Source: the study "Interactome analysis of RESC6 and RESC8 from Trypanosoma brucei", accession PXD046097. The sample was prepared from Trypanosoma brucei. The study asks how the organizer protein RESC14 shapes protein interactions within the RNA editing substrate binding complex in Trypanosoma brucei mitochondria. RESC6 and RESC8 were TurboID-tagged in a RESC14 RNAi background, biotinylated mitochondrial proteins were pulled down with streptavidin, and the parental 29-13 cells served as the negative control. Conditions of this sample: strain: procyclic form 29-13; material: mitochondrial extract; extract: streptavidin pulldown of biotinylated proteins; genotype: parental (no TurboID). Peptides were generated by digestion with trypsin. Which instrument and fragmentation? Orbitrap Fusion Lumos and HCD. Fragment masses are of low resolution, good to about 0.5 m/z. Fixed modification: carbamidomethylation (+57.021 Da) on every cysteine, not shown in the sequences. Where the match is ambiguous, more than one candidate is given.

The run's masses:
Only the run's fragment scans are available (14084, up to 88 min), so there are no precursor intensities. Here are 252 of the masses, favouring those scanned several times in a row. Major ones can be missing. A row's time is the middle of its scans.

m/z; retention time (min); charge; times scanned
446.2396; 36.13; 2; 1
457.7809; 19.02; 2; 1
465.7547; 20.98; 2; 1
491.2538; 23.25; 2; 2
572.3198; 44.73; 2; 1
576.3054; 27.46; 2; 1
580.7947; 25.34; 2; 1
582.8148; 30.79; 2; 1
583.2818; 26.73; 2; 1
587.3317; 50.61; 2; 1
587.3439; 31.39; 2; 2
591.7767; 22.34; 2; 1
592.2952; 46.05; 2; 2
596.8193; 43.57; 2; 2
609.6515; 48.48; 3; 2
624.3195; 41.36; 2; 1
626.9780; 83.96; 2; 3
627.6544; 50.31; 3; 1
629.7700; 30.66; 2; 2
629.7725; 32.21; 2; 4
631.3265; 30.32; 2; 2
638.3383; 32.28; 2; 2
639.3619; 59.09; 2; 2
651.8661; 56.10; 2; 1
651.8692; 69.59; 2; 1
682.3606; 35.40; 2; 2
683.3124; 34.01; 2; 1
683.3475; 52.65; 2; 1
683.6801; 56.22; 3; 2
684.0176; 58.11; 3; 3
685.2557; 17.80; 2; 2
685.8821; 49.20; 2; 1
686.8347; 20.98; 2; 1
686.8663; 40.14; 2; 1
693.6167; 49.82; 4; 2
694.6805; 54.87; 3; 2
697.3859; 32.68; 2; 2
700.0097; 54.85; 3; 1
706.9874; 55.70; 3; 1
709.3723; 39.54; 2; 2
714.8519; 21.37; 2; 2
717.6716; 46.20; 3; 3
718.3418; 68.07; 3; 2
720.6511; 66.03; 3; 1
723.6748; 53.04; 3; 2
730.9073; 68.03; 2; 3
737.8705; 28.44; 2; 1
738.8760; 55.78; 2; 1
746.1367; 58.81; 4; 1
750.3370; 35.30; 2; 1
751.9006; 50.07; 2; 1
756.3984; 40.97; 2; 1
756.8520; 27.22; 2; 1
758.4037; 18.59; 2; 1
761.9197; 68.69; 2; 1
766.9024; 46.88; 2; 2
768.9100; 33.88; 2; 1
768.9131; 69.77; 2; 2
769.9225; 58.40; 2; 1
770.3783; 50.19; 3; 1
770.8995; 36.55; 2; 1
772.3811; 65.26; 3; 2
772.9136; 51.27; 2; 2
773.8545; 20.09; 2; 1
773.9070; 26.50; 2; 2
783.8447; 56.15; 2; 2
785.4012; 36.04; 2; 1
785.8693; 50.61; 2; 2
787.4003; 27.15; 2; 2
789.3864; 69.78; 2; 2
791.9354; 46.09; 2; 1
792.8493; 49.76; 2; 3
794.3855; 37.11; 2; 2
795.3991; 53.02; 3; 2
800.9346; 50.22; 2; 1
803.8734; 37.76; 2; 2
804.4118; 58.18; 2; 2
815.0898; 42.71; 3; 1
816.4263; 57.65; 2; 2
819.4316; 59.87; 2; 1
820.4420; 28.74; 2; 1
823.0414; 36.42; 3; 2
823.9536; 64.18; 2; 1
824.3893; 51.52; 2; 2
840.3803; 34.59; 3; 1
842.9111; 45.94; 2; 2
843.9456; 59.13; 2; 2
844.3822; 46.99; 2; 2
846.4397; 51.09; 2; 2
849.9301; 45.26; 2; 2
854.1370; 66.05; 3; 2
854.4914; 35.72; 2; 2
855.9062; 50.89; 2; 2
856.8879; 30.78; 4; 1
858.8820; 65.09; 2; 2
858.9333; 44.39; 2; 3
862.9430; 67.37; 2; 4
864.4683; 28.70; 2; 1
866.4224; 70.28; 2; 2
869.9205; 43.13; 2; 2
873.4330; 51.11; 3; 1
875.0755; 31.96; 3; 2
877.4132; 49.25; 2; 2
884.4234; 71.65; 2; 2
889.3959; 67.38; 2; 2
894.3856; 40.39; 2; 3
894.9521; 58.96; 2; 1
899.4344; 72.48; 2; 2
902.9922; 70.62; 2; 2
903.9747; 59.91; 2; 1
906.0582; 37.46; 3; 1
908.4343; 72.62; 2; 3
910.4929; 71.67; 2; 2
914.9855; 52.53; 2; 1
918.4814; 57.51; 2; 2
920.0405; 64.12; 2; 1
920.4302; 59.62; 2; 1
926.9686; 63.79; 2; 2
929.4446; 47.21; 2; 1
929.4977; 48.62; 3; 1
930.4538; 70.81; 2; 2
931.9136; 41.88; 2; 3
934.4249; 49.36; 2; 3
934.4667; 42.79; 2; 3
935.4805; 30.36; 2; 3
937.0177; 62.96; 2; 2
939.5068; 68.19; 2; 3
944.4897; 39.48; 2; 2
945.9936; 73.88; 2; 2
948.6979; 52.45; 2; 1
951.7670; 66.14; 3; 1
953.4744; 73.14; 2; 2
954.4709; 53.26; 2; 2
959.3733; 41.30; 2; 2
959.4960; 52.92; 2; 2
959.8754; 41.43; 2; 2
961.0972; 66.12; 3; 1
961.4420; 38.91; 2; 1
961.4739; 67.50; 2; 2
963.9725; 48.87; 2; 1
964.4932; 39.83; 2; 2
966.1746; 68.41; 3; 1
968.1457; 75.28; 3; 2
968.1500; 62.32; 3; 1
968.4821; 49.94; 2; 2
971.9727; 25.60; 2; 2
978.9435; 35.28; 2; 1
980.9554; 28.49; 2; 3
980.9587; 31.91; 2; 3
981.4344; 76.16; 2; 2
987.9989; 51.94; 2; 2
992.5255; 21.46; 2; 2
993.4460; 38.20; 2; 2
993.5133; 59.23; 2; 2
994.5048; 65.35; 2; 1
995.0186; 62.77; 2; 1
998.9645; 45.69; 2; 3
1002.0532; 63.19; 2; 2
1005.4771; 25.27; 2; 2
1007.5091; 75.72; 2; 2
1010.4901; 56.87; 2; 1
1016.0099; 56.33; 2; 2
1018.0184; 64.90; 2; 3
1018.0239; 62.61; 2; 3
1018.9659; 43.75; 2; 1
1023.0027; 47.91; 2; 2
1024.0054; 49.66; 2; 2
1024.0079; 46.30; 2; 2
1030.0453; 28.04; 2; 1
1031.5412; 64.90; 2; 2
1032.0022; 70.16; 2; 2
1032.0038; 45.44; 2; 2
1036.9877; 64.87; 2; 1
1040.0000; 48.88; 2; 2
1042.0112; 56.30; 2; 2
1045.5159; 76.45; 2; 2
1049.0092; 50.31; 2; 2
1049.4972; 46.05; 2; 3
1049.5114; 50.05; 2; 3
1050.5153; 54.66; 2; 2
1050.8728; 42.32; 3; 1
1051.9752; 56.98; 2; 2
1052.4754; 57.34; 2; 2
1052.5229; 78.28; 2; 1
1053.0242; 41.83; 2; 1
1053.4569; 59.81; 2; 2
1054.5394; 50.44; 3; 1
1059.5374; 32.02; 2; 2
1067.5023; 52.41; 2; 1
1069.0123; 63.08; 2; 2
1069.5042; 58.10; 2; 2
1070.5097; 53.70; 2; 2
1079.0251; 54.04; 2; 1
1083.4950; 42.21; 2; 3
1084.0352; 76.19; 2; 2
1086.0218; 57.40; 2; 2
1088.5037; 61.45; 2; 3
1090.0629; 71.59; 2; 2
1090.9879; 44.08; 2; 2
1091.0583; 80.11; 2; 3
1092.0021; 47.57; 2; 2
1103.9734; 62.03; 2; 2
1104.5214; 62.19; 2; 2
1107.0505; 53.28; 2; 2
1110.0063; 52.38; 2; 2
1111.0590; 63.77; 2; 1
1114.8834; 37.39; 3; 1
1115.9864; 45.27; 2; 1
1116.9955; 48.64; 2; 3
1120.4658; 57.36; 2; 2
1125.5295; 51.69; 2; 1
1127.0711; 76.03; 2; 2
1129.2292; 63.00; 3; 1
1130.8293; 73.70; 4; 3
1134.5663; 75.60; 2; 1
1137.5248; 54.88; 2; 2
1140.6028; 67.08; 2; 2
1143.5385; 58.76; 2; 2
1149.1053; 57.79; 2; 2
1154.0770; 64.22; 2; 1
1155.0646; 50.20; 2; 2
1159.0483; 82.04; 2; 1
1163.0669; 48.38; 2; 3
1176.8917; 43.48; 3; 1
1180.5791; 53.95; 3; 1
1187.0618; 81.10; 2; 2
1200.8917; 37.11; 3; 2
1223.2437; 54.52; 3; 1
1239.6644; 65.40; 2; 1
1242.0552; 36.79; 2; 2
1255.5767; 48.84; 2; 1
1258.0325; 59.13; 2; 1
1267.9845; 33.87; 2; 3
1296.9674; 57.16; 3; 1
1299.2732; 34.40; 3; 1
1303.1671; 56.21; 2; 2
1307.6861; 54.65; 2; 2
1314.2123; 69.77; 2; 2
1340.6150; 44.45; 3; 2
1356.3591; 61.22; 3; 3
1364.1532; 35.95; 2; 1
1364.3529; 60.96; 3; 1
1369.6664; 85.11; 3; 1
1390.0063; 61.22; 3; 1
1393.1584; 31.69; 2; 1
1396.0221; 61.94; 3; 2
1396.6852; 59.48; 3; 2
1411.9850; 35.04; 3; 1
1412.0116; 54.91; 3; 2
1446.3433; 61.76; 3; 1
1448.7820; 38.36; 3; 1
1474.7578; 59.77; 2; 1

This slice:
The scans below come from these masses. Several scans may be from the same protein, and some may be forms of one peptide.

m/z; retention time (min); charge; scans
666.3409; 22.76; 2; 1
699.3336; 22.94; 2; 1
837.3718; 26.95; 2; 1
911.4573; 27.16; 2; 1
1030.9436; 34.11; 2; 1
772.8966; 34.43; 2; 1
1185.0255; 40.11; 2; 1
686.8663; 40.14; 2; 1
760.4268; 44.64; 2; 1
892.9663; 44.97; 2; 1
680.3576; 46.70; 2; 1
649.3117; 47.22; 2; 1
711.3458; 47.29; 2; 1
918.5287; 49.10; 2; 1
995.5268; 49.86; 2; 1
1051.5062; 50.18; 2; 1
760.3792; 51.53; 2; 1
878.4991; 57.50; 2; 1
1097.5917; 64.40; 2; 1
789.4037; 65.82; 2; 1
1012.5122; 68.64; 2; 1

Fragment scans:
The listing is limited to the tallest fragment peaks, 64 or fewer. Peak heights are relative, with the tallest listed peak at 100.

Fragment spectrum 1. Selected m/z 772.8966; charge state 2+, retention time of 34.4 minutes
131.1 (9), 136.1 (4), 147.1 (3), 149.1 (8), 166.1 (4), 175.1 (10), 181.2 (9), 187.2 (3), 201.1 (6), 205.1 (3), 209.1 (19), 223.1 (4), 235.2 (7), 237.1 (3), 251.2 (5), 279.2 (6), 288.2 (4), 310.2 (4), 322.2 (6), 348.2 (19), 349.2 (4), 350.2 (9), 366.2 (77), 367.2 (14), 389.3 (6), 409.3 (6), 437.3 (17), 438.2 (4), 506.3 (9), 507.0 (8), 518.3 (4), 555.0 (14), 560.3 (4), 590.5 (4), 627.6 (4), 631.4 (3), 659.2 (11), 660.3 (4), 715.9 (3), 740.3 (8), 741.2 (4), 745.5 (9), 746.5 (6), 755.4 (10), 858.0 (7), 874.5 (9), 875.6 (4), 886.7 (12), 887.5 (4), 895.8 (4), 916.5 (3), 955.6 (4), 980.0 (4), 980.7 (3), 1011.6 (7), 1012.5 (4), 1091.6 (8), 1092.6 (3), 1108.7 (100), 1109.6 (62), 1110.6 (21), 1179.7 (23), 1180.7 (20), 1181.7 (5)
Assignment: DIHAPHENLETLR
Estimated probability: 99%
Other possibilities: none
Assigned peaks:
175.1: y1
201.1: a2
288.2: y2
348.2: b3-18
366.2: b3
367.2: b3+i
389.3: y3
409.3: a4
437.3: b4
438.2: b4+i
506.3: a5 or y8^2
518.3: y4
555.0: y9^2
590.5: y10^2
631.4: y5
659.2: y11^2
745.5: y6
874.5: y7
875.6: y7+i
1011.6: y8
1012.5: y8+i
1091.6: y9-17
1092.6: y9-17+i
1108.7: y9
1109.6: y9+i
1179.7: y10
1180.7: y10+i

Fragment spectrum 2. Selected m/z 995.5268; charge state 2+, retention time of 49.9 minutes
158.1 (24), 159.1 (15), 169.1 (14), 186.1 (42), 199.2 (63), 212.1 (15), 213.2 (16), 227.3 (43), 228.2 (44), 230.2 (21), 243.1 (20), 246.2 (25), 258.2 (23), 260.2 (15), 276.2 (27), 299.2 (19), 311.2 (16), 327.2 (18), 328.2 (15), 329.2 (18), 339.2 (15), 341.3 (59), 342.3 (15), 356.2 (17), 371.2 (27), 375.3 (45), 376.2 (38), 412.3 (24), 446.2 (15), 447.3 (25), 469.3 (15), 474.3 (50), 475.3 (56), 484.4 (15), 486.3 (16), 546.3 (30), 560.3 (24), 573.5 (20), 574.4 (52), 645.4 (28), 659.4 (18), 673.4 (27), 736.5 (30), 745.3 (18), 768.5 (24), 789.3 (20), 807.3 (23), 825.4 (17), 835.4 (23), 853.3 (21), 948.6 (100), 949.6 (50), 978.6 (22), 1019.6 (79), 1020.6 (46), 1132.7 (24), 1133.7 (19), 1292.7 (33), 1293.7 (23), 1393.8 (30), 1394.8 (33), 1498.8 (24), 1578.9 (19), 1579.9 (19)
Assignment: IINAGQTCIAPDYVVVEK
Estimated probability: 99%
Other possibilities: none
Assigned peaks:
199.2: a2
227.3: b2
258.2: y2-18
276.2: y2
341.3: b3
375.3: y3
412.3: b4
469.3: b5
474.3: y4
573.5: y5
736.5: y6
825.4: y15^2
948.6: y8
949.6: y8+i
1019.6: y9
1020.6: y9+i
1132.7: y10
1133.7: y10+i
1292.7: y11
1293.7: y11+i
1393.8: y12
1498.8: b14-18
1578.9: y14
1579.9: y14+i

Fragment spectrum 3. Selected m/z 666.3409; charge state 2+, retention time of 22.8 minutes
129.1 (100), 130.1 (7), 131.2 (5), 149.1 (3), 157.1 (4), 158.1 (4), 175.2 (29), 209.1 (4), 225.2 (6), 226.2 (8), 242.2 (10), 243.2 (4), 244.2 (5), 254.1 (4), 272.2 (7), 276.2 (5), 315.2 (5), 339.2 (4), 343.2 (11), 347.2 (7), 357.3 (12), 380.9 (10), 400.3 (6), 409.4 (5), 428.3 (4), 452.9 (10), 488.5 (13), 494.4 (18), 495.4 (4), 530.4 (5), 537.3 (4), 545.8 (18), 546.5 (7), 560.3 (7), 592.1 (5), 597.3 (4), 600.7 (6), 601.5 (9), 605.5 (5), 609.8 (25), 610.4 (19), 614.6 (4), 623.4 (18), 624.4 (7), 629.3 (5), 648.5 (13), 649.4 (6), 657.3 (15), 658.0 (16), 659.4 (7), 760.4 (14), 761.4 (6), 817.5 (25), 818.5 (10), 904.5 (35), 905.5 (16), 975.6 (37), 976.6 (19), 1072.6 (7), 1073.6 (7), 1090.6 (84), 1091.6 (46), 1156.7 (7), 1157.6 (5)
Assignment: LKDASGHEFATR
Estimated probability: 99%
Other possibilities: none
Assigned peaks:
157.1: y1-18
158.1: y1-17
175.2: y1
225.2: b2-17
242.2: b2
276.2: y2
339.2: b3-18
347.2: y3
357.3: b3
380.9: y6^2
400.3: a4
409.4: y7^2
428.3: b4
452.9: y8^2
488.5: y9^2
494.4: y4
495.4: y4+i
545.8: y10^2
609.8: y11^2
623.4: y5
624.4: y5+i
657.3: precursor-18^2
760.4: y6
761.4: y6+i
817.5: y7
818.5: y7+i
904.5: y8
905.5: y8+i
975.6: y9
976.6: y9+i
1072.6: y10-18
1090.6: y10
1091.6: y10+i
1157.6: b11

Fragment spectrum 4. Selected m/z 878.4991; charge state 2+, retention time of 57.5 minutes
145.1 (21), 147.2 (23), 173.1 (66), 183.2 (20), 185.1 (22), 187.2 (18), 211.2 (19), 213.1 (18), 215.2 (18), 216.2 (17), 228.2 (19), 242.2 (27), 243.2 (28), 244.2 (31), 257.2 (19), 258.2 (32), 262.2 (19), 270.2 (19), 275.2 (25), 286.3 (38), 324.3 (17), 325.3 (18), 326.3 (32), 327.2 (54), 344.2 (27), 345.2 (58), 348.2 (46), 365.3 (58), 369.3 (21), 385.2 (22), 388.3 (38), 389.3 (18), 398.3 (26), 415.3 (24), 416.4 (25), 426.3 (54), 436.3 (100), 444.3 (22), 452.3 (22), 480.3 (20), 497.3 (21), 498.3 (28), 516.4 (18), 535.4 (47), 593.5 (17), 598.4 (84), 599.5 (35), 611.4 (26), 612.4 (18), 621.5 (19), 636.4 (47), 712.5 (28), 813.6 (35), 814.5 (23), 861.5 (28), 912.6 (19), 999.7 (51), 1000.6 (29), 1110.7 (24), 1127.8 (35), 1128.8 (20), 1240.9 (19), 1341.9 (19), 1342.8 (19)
Assignment: TALETLQSVTNPIIQK
Estimated probability: 99%
Other possibilities: none
Assigned peaks:
145.1: a2
147.2: y1
173.1: b2
257.2: y2-18
258.2: a3
275.2: y2
286.3: b3
388.3: y3
415.3: b4
498.3: b5-18
516.4: b5
598.4: y5
599.5: y5+i
611.4: b6-18
712.5: y6
813.6: y7
814.5: y7+i
912.6: y8
999.7: y9
1000.6: y9+i
1110.7: y10-17
1127.8: y10
1128.8: y10+i
1240.9: y11
1341.9: y12
1342.8: y12+i

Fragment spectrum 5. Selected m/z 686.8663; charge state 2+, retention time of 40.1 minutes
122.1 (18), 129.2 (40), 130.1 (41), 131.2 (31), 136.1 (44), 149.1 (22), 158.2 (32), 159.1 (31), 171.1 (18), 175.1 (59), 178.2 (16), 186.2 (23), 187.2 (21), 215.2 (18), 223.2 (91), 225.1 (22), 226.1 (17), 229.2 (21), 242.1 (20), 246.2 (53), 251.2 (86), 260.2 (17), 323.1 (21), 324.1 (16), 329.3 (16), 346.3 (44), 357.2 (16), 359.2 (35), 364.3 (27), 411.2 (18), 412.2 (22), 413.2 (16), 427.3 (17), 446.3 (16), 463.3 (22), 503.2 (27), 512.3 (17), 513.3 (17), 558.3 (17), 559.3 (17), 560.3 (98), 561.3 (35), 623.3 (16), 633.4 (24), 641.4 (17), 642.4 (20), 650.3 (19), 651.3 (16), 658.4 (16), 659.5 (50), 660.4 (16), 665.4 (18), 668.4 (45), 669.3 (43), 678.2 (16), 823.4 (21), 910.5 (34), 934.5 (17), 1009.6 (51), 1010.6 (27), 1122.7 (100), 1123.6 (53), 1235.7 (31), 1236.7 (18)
Assignment: HLIVSGEYDIAR
Estimated probability: 99%
Other possibilities: none
Assigned peaks:
136.1: Imm-Y
158.2: y1-17
175.1: y1
223.2: a2
229.2: y2-17
246.2: y2
251.2: b2
346.3: b3-18
359.2: y3
364.3: b3
412.2: y7^2
463.3: b4
678.2: precursor-18^2
823.4: y7
910.5: y8
1009.6: y9
1010.6: y9+i
1122.7: y10
1123.6: y10+i
1235.7: y11
1236.7: y11+i

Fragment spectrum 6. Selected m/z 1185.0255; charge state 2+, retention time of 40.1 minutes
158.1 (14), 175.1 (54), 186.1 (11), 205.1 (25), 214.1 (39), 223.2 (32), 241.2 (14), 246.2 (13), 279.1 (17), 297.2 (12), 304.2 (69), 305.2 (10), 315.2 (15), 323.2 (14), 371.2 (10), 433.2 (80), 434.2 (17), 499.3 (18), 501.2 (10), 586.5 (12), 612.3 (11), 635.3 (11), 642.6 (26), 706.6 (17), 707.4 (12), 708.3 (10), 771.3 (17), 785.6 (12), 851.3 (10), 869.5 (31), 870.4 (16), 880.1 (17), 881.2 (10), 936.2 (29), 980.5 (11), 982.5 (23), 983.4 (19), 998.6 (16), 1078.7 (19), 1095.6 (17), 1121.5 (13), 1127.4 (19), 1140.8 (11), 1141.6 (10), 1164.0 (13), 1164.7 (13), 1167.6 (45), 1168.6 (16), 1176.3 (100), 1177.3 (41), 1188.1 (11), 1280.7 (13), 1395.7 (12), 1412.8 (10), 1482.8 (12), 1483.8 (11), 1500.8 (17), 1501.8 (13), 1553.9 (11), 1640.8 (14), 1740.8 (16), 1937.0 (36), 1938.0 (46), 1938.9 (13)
Assignment: VNVGELSEEEREEYASDEER
Estimated probability: 99%
Other possibilities: none
Assigned peaks:
158.1: y1-17
175.1: y1
186.1: a2
214.1: b2
304.2: y2
433.2: y3
434.2: y3+i
499.3: b5
612.3: b6
635.3: y5
642.6: y10^2
771.3: y12^2
869.5: y7
870.4: y7+i
936.2: y15^2
980.5: y8-18
998.6: y8
1078.7: y18^2
1127.4: y9
1176.3: precursor-18^2
1395.7: y11-17
1412.8: y11
1482.8: b13-18
1500.8: b13
1501.8: b13+i
1740.8: y14-17
1937.0: b17
1938.0: b17+i

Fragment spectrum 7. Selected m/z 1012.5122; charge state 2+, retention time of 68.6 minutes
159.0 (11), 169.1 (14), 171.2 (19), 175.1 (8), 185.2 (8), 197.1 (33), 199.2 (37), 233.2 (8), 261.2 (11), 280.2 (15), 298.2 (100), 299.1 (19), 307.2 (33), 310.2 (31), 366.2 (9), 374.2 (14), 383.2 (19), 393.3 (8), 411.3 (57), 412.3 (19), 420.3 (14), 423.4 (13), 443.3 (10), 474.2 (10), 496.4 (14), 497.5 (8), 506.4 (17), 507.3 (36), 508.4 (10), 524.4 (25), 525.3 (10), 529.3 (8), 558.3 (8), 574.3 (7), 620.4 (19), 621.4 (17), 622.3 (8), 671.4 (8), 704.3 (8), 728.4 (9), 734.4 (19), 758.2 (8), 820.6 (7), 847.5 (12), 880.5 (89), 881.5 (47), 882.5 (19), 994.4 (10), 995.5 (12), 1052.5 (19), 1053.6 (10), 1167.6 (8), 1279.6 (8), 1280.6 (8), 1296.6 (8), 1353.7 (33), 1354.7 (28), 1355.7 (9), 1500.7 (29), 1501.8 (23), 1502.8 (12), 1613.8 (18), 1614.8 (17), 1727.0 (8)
Assignment: TPVILFGEDGDPYLSLCK
Estimated probability: 99%
Other possibilities: none
Assigned peaks:
171.2: a2
199.2: b2
280.2: b3-18
298.2: b3
307.2: y2
383.2: a4
393.3: b4-18
411.3: b4
412.3: b4+i
420.3: y3
496.4: a5
506.4: b5-18
507.3: y4
508.4: y4+i
524.4: b5
525.3: b5+i
620.4: y5
671.4: b6
728.4: b7
880.5: y7
881.5: y7+i
995.5: y8
1052.5: y9
1053.6: y9+i
1167.6: y10
1279.6: y11-17
1296.6: y11
1353.7: y12
1354.7: y12+i
1500.7: y13
1501.8: y13+i
1613.8: y14
1614.8: y14+i
1727.0: y15

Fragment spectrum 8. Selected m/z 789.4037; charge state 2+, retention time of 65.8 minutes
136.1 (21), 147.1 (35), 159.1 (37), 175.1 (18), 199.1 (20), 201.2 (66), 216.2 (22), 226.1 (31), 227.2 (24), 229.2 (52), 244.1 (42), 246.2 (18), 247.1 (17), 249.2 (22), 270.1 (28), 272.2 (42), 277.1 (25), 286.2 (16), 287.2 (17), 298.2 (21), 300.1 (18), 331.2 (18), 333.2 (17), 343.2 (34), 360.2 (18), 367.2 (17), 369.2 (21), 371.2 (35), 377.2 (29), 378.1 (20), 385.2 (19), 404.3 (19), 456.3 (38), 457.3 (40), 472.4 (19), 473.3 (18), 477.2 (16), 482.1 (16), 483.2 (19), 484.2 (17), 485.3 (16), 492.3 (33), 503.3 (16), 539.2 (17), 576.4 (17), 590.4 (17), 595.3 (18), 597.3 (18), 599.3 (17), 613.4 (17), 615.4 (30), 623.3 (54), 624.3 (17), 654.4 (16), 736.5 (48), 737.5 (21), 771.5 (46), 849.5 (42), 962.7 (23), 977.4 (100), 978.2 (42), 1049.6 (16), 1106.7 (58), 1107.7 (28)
Assignment: VENEGSLLIMDMVK
Estimated probability: 99%
Other possibilities: none
Assigned peaks:
147.1: y1
201.2: a2
229.2: b2
246.2: y2
343.2: b3
377.2: y3
472.4: b4
492.3: y4
599.3: b6-17
623.3: y5
624.3: y5+i
736.5: y6
737.5: y6+i
849.5: y7
962.7: y8
1049.6: y9
1106.7: y10
1107.7: y10+i

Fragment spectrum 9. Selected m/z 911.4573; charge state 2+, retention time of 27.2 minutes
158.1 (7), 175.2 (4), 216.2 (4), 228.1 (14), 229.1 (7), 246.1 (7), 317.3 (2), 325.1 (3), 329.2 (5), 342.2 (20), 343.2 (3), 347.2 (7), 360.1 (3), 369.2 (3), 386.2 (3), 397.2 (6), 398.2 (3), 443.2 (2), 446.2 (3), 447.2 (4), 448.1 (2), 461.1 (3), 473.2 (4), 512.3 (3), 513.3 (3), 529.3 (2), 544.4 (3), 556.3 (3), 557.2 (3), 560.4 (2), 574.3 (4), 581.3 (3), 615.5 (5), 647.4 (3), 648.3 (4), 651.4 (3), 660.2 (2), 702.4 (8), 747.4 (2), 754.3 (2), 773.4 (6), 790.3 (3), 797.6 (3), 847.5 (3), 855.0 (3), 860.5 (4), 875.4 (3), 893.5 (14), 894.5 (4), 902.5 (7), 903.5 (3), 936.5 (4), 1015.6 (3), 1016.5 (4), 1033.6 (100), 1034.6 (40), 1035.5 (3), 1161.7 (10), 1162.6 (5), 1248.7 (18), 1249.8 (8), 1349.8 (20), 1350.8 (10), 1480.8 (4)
Assignment: LNNMTSKPYASASAGPGR
Estimated probability: 99%
Other possibilities: none
Assigned peaks:
158.1: y1-17
175.2: y1
228.1: b2
325.1: b3-17
329.2: y3
342.2: b3
369.2: y4-17
386.2: y4
473.2: b4
544.4: y6
556.3: b5-18
574.3: b5
615.5: y7
702.4: y8
773.4: y9
855.0: y17^2
902.5: precursor-18^2
936.5: y10
1015.6: y11-18
1016.5: y11-17
1033.6: y11
1034.6: y11+i
1161.7: y12
1162.6: y12+i
1248.7: y13
1249.8: y13+i
1349.8: y14
1350.8: y14+i
1480.8: y15

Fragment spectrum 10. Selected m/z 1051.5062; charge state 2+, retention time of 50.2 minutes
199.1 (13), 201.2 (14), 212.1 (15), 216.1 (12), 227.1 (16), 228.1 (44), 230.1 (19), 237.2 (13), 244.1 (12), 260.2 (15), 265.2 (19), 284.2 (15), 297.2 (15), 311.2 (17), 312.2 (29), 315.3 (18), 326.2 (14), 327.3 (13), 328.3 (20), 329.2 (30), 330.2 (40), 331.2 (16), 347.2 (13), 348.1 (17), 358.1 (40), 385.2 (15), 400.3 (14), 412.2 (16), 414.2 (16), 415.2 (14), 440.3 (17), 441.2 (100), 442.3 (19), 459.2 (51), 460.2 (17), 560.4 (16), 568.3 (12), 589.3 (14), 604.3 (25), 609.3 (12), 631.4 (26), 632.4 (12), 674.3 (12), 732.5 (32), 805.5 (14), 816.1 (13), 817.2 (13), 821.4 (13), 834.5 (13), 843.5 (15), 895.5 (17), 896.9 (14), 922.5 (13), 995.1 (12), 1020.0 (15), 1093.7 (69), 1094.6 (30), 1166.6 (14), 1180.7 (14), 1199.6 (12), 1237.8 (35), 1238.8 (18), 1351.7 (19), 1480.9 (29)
Assignment: [+42.0106]-SDITYENGSPTYTGNTVLK
Estimated probability: 99%
Other possibilities: none
Assigned peaks:
227.1: b2-18
260.2: y2
330.2: a3
358.1: b3
441.2: b4-18
459.2: b4
460.2: b4+i
604.3: b5-18
631.4: y6
632.4: y6+i
732.5: y7
895.5: y8
922.5: b8
1093.7: y10
1094.6: y10+i
1180.7: y11
1237.8: y12
1238.8: y12+i
1351.7: y13
1480.9: y14

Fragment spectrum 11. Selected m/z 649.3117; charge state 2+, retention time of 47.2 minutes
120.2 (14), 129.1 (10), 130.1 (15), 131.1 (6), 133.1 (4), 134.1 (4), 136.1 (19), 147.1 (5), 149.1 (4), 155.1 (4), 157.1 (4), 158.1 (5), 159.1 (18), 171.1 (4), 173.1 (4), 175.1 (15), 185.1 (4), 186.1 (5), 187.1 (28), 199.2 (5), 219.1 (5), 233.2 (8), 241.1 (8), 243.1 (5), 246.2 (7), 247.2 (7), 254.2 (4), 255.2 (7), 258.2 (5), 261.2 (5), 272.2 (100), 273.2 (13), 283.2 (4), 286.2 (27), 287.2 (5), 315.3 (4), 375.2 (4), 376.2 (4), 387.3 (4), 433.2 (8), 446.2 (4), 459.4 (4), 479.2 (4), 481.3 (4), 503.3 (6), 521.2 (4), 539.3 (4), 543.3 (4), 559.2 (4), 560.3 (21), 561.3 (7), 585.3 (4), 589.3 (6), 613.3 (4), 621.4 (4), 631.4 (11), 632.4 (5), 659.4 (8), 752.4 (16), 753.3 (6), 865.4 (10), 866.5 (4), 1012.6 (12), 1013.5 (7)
Assignment: DAVFIYSDDPR
Estimated probability: 99%
Other possibilities: none
Assigned peaks:
120.2: Imm-F
136.1: Imm-Y
157.1: y1-18
158.1: y1-17
159.1: a2
175.1: y1
187.1: b2
254.2: y2-18
255.2: y2-17
258.2: a3
272.2: y2
286.2: b3
387.3: y3
433.2: b4
589.3: y5
752.4: y6
753.3: y6+i
865.4: y7
866.5: y7+i
1012.6: y8
1013.5: y8+i

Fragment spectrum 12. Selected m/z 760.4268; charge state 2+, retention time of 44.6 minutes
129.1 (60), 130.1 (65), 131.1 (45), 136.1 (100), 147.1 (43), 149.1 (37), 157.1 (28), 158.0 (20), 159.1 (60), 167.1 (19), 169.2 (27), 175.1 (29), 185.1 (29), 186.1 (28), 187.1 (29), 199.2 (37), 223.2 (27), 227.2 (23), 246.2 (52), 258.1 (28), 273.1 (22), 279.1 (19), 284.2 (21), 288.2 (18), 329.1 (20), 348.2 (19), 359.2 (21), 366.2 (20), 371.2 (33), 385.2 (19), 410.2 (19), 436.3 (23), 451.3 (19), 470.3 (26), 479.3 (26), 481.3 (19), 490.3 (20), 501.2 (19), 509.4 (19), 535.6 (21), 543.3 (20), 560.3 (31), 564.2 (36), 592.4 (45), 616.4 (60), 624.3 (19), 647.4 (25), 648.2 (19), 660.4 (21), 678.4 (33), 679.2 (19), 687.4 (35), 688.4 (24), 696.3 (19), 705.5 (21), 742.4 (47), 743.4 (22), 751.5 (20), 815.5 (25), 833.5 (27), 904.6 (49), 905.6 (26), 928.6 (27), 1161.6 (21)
Assignment: LLGNGHLQAPCIVK
Estimated probability: 99%
Other possibilities: none
Assigned peaks:
129.1: y1-18
130.1: y1-17
147.1: y1
199.2: a2
227.2: b2
246.2: y2
284.2: b3
359.2: y3
592.4: b6
616.4: y5
647.4: y12^2
687.4: y6
705.5: b7
751.5: precursor-18^2
815.5: y7 or b8-18
833.5: b8
904.6: b9
905.6: b9+i
928.6: y8
1161.6: b11

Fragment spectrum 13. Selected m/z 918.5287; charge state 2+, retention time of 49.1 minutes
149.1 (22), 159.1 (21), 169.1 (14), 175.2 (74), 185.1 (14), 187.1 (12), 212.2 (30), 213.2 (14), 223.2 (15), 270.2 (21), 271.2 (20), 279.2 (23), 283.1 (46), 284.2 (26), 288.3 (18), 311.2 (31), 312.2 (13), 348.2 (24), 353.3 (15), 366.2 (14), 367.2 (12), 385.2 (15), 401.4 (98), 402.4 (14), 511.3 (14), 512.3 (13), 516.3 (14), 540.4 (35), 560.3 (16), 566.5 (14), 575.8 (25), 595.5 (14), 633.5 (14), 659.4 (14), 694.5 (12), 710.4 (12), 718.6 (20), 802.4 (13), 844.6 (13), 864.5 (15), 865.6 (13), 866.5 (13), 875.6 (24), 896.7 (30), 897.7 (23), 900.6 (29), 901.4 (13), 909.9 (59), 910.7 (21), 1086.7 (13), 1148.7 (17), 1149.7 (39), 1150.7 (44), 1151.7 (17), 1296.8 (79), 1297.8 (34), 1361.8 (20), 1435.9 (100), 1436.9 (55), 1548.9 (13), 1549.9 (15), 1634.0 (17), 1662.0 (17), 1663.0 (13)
Assignment: GIVNRPLNQTNIDILR
Estimated probability: 99%
Other possibilities: none
Assigned peaks:
175.2: y1
270.2: b3
288.3: y2
366.2: b4-18
401.4: y3
402.4: y3+i
516.3: y4
540.4: b5
844.6: y7
864.5: b8
909.9: precursor-18^2
1086.7: y9
1296.8: y11
1297.8: y11+i
1435.9: b13
1436.9: b13+i
1548.9: b14
1549.9: y13-17
1634.0: a15
1662.0: b15
1663.0: b15+i

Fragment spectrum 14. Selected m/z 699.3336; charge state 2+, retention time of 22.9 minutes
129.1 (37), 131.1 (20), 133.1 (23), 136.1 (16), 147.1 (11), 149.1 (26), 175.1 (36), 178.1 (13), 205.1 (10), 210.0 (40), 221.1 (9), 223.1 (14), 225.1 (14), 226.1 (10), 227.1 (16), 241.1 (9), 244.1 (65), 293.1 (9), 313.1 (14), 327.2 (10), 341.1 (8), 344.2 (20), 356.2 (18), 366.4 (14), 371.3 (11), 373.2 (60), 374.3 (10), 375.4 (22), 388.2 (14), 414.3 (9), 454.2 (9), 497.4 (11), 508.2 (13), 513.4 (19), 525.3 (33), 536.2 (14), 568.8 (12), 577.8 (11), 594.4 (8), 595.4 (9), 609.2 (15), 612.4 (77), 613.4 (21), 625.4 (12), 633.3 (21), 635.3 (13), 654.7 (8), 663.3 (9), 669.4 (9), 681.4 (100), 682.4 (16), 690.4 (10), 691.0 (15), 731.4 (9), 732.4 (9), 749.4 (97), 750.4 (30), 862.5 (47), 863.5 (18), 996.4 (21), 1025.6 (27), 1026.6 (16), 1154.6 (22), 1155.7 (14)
Assignment: DQEYLHSHNVR
Estimated probability: 99%
Other possibilities: none
Assigned peaks:
136.1: Imm-Y
175.1: y1
227.1: b2-17
244.1: b2
356.2: b3-17
371.3: y3-17
373.2: b3
374.3: b3+i
375.4: y6^2
388.2: y3
513.4: y8^2
525.3: y4
536.2: b4
577.8: y9^2
594.4: y5-18
595.4: y5-17
612.4: y5
613.4: y5+i
690.4: precursor-18^2
731.4: y6-18
732.4: y6-17
749.4: y6
750.4: y6+i
862.5: y7
863.5: y7+i
1025.6: y8
1026.6: y8+i
1154.6: y9
1155.7: y9+i

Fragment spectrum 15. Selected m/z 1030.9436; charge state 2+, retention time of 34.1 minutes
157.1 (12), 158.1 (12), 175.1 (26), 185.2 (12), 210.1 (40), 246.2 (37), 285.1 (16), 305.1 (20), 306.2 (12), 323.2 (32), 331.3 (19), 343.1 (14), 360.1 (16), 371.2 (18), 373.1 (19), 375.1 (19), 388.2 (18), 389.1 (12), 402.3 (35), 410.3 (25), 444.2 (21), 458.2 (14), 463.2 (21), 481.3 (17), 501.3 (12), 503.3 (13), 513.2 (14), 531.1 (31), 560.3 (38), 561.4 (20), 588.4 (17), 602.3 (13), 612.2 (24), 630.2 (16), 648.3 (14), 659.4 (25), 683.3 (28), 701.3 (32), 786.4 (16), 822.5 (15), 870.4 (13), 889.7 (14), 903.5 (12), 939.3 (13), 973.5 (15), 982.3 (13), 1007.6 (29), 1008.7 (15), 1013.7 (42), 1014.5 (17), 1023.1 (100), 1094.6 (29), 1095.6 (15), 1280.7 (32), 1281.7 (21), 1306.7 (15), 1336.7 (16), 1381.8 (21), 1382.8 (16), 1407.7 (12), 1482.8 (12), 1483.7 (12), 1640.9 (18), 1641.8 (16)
Assignment: no reliable match

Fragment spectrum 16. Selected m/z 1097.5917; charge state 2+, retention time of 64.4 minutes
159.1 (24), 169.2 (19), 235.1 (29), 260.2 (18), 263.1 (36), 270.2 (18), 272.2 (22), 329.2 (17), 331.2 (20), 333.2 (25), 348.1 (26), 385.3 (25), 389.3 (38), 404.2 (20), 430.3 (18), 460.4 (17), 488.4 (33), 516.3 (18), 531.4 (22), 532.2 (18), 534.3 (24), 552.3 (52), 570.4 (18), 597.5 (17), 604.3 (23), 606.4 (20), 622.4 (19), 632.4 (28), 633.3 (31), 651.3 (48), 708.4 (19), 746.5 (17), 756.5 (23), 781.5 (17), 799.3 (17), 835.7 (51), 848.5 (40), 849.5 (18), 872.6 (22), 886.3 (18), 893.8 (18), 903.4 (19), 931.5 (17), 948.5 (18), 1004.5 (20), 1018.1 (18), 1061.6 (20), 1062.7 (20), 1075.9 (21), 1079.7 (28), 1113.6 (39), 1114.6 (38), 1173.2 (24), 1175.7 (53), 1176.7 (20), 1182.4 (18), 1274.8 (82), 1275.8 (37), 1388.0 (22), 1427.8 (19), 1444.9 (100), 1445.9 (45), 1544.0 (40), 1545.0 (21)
Assignment: YVSSDVVGIVNGGVSETTAVLK
Estimated probability: 99%
Other possibilities: none
Assigned peaks:
235.1: a2
260.2: y2
263.1: b2
333.2: b3-17
430.3: y4
531.4: y5
534.3: b5-18
552.3: b5
632.4: y6
633.3: b6-18
651.3: b6
848.5: y8
849.5: y8+i
1004.5: y10
1061.6: y11
1175.7: y12
1176.7: y12+i
1274.8: y13
1275.8: y13+i
1388.0: y14
1427.8: y15-17
1444.9: y15
1445.9: y15+i
1544.0: y16
1545.0: y16+i

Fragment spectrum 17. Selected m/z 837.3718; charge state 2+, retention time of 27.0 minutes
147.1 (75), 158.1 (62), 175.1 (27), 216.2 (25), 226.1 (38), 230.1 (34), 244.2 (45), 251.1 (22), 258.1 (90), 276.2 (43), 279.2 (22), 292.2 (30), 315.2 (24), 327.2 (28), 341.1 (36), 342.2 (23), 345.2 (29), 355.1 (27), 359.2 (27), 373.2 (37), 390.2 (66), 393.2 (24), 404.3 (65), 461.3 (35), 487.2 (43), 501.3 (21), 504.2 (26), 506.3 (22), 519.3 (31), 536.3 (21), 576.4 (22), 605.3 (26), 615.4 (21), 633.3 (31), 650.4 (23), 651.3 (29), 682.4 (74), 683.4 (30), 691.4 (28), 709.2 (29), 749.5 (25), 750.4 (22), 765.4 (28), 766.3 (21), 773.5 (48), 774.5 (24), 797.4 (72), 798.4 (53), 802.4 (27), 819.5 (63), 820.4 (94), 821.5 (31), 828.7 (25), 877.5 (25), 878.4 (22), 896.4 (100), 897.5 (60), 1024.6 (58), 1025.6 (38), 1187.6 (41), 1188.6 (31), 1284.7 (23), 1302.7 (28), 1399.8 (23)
Assignment: GAENDYKVDYENEK
Estimated probability: 99%
Other possibilities: none
Assigned peaks:
147.1: y1
230.1: a3
258.1: b3
276.2: y2
355.1: b4-17
390.2: y3
487.2: b5
501.3: y4-18
519.3: y4
633.3: b6-17
650.4: b6
682.4: y5
683.4: y5+i
709.2: y11^2
773.5: y12^2
797.4: y6
828.7: precursor-18^2
877.5: b8
896.4: y7
897.5: y7+i
1024.6: y8
1025.6: y8+i
1187.6: y9
1188.6: y9+i
1284.7: b11 or y10-18
1302.7: y10

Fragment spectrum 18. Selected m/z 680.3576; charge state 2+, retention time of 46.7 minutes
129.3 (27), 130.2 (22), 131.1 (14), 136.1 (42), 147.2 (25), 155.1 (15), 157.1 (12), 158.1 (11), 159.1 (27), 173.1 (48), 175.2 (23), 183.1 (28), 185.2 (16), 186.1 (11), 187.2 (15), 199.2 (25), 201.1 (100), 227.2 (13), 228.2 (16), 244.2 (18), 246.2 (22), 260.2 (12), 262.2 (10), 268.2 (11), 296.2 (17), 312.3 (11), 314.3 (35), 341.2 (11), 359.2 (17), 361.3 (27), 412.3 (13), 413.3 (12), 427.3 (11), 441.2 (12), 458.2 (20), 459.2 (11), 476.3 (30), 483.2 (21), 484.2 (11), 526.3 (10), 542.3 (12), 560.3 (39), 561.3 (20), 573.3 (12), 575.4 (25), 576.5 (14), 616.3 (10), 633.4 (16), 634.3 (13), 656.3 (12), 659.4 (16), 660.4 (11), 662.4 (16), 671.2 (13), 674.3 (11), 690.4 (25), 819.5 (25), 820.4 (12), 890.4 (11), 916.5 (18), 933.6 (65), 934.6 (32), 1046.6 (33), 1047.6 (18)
Assignment: EALLNEDVDTIK
Estimated probability: 99%
Other possibilities: none
Assigned peaks:
129.3: y1-18
147.2: y1
173.1: a2
183.1: b2-18
201.1: b2
260.2: y2
296.2: b3-18
314.3: b3
361.3: y3
427.3: b4
476.3: y4
575.4: y5
690.4: y6
819.5: y7
820.4: y7+i
916.5: y8-17
933.6: y8
934.6: y8+i
1046.6: y9
1047.6: y9+i

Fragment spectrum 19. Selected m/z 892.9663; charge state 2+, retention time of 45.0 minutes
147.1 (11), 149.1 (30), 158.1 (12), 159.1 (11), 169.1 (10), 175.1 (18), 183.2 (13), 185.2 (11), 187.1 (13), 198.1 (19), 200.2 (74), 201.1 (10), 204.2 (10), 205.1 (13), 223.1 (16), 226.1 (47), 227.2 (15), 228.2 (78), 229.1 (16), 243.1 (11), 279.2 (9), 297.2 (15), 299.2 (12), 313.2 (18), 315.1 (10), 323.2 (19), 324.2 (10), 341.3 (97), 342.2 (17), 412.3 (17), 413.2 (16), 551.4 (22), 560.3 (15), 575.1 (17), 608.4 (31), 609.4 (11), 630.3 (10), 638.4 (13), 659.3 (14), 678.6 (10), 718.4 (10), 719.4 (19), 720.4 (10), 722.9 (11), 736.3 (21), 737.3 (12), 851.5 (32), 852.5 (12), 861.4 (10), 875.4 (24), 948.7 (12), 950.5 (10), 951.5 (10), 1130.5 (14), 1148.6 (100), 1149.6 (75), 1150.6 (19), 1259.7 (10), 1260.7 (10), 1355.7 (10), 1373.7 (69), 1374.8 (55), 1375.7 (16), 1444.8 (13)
Assignment: NLLAPQPTVDQGPYSGK
Estimated probability: 99%
Other possibilities: none
Assigned peaks:
147.1: y1
200.2: a2
204.2: y2
228.2: b2
313.2: a3
323.2: b3-18
341.3: b3
412.3: b4
551.4: y5
575.1: y11^2
608.4: y6
609.4: y6+i
718.4: y7-18
719.4: y7-17
720.4: y7-17+i
722.9: y14^2
736.3: y7
737.3: y7+i
851.5: y8
852.5: y8+i
950.5: y9
1148.6: y11
1149.6: y11+i
1259.7: y12-17
1355.7: y13-18
1373.7: y13
1374.8: y13+i
1444.8: y14

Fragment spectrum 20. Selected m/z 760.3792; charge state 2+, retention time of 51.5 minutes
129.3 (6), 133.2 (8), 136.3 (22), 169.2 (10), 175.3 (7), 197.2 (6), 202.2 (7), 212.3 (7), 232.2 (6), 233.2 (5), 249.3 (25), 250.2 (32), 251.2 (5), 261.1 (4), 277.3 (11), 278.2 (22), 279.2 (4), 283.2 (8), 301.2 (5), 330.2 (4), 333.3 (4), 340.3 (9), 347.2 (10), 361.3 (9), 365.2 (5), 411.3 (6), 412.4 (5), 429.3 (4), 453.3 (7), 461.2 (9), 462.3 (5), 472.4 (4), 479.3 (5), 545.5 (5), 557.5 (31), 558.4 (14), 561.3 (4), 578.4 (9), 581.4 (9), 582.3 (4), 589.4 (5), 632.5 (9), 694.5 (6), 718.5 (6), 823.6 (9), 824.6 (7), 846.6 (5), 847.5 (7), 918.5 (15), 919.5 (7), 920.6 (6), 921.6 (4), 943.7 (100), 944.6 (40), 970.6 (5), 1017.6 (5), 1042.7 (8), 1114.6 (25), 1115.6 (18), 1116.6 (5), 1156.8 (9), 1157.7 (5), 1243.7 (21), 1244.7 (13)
Assignment: LYEPVAEEVEWR
Estimated probability: 99%
Other possibilities: none
Assigned peaks:
136.3: Imm-Y
175.3: y1
249.3: a2
277.3: b2
361.3: y2
472.4: y3-18
589.4: y4
718.5: y5
847.5: y6
918.5: y7
919.5: y7+i
1017.6: y8
1114.6: y9
1115.6: y9+i
1243.7: y10
1244.7: y10+i

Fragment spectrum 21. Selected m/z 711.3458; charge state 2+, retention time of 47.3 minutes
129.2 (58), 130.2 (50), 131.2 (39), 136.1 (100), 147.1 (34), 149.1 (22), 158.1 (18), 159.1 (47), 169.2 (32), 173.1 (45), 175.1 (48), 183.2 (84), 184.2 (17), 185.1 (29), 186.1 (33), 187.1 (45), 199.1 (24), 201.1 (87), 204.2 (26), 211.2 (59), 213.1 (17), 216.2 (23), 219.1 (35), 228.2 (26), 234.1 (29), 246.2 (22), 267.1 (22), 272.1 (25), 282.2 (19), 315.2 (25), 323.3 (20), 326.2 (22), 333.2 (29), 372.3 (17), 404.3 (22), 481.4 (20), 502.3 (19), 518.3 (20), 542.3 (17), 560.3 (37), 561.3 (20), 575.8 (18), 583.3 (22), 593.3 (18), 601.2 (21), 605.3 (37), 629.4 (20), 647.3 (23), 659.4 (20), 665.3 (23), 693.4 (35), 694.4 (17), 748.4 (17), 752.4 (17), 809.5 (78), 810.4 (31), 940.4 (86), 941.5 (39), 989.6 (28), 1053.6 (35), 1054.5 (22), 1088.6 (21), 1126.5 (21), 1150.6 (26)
Assignment: AEAPLMGFSNAEGK
Estimated probability: 99%
Other possibilities: none
Assigned peaks:
129.2: y1-18
147.1: y1
173.1: a2
186.1: y2-18
201.1: b2
204.2: y2
272.1: b3
315.2: y3-18
333.2: y3
404.3: y4
518.3: y5
575.8: y11^2
605.3: y6
752.4: y7
809.5: y8
810.4: y8+i
940.4: y9
941.5: y9+i
1053.6: y10
1054.5: y10+i
1150.6: y11

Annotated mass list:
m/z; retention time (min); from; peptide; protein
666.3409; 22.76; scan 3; LKDASGHEFATR; 40S ribosomal protein S4 (Q386F2)
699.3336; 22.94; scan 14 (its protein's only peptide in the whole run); DQEYLHSHNVR; Uncharacterized protein (Q38FM2) (rests on one peptide)
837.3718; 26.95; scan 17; GAENDYKVDYENEK; Tb04.3I12.240
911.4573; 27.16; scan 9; LNNMTSKPYASASAGPGR; CS domain-containing protein (Q383D2)
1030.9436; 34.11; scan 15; unknown; -
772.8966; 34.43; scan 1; DIHAPHENLETLR; Tb06.30P15.500
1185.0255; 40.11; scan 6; VNVGELSEEEREEYASDEER; CS domain-containing protein (Q383D2)
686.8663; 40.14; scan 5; HLIVSGEYDIAR; Uncharacterized protein (Q38E88)
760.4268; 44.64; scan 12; LLGNGHLQAPCIVK; RPL27A
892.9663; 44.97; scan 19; NLLAPQPTVDQGPYSGK; TB927.1.990
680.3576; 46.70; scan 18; EALLNEDVDTIK; Uncharacterized protein (Q38E88)
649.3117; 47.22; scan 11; DAVFIYSDDPR; TB927.1.990
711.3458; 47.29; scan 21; AEAPLMGFSNAEGK; Tb07.25D22.110
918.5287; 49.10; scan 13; GIVNRPLNQTNIDILR; Tb04.3I12.240
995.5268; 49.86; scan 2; IINAGQTCIAPDYVVVEK; Tb06.5F5.780
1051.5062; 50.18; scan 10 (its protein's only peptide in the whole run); [+42.0106]-SDITYENGSPTYTGNTVLK; Tb07.5F10.550 (rests on one peptide)
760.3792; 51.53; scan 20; LYEPVAEEVEWR; CS domain-containing protein (Q383D2)
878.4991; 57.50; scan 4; TALETLQSVTNPIIQK; Glucose-regulated protein 78, putative (Q384Q5)
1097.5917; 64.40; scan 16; YVSSDVVGIVNGGVSETTAVLK; Tb06.5F5.780
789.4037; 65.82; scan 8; VENEGSLLIMDMVK; CS domain-containing protein (Q383D2)
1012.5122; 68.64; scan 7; TPVILFGEDGDPYLSLCK; Uncharacterized protein (Q38E88)

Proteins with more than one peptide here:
- Scans 2 and 16: 2 peptides of Aldehyde dehydrogenase (Tb06.5F5.780, Q583M9). These scans cover residues 167-188 and 249-266 of its 543 residues.
- Scans 5, 7 and 18: 3 peptides of Uncharacterized protein (Tb09.211.0690, Q38E88). These scans cover residues 30-47 and 229-252 of its 345 residues.
- Scans 6, 8, 9 and 20: 4 peptides of CS domain-containing protein (Tb11.01.3290, Q383D2). These scans cover residues 63-88, 270-289 and 542-559 of its 623 residues.
- Scans 11 and 19: 2 peptides of Enkurin domain-containing protein (TB927.1.990, Q4GZB9). These scans cover residues 8-24 and 345-355 of its 374 residues.
- Scans 13 and 17: 2 peptides of Uncharacterized protein (Tb04.3I12.240, Q583F4). These scans cover residues 201-214 and 236-251 of its 278 residues.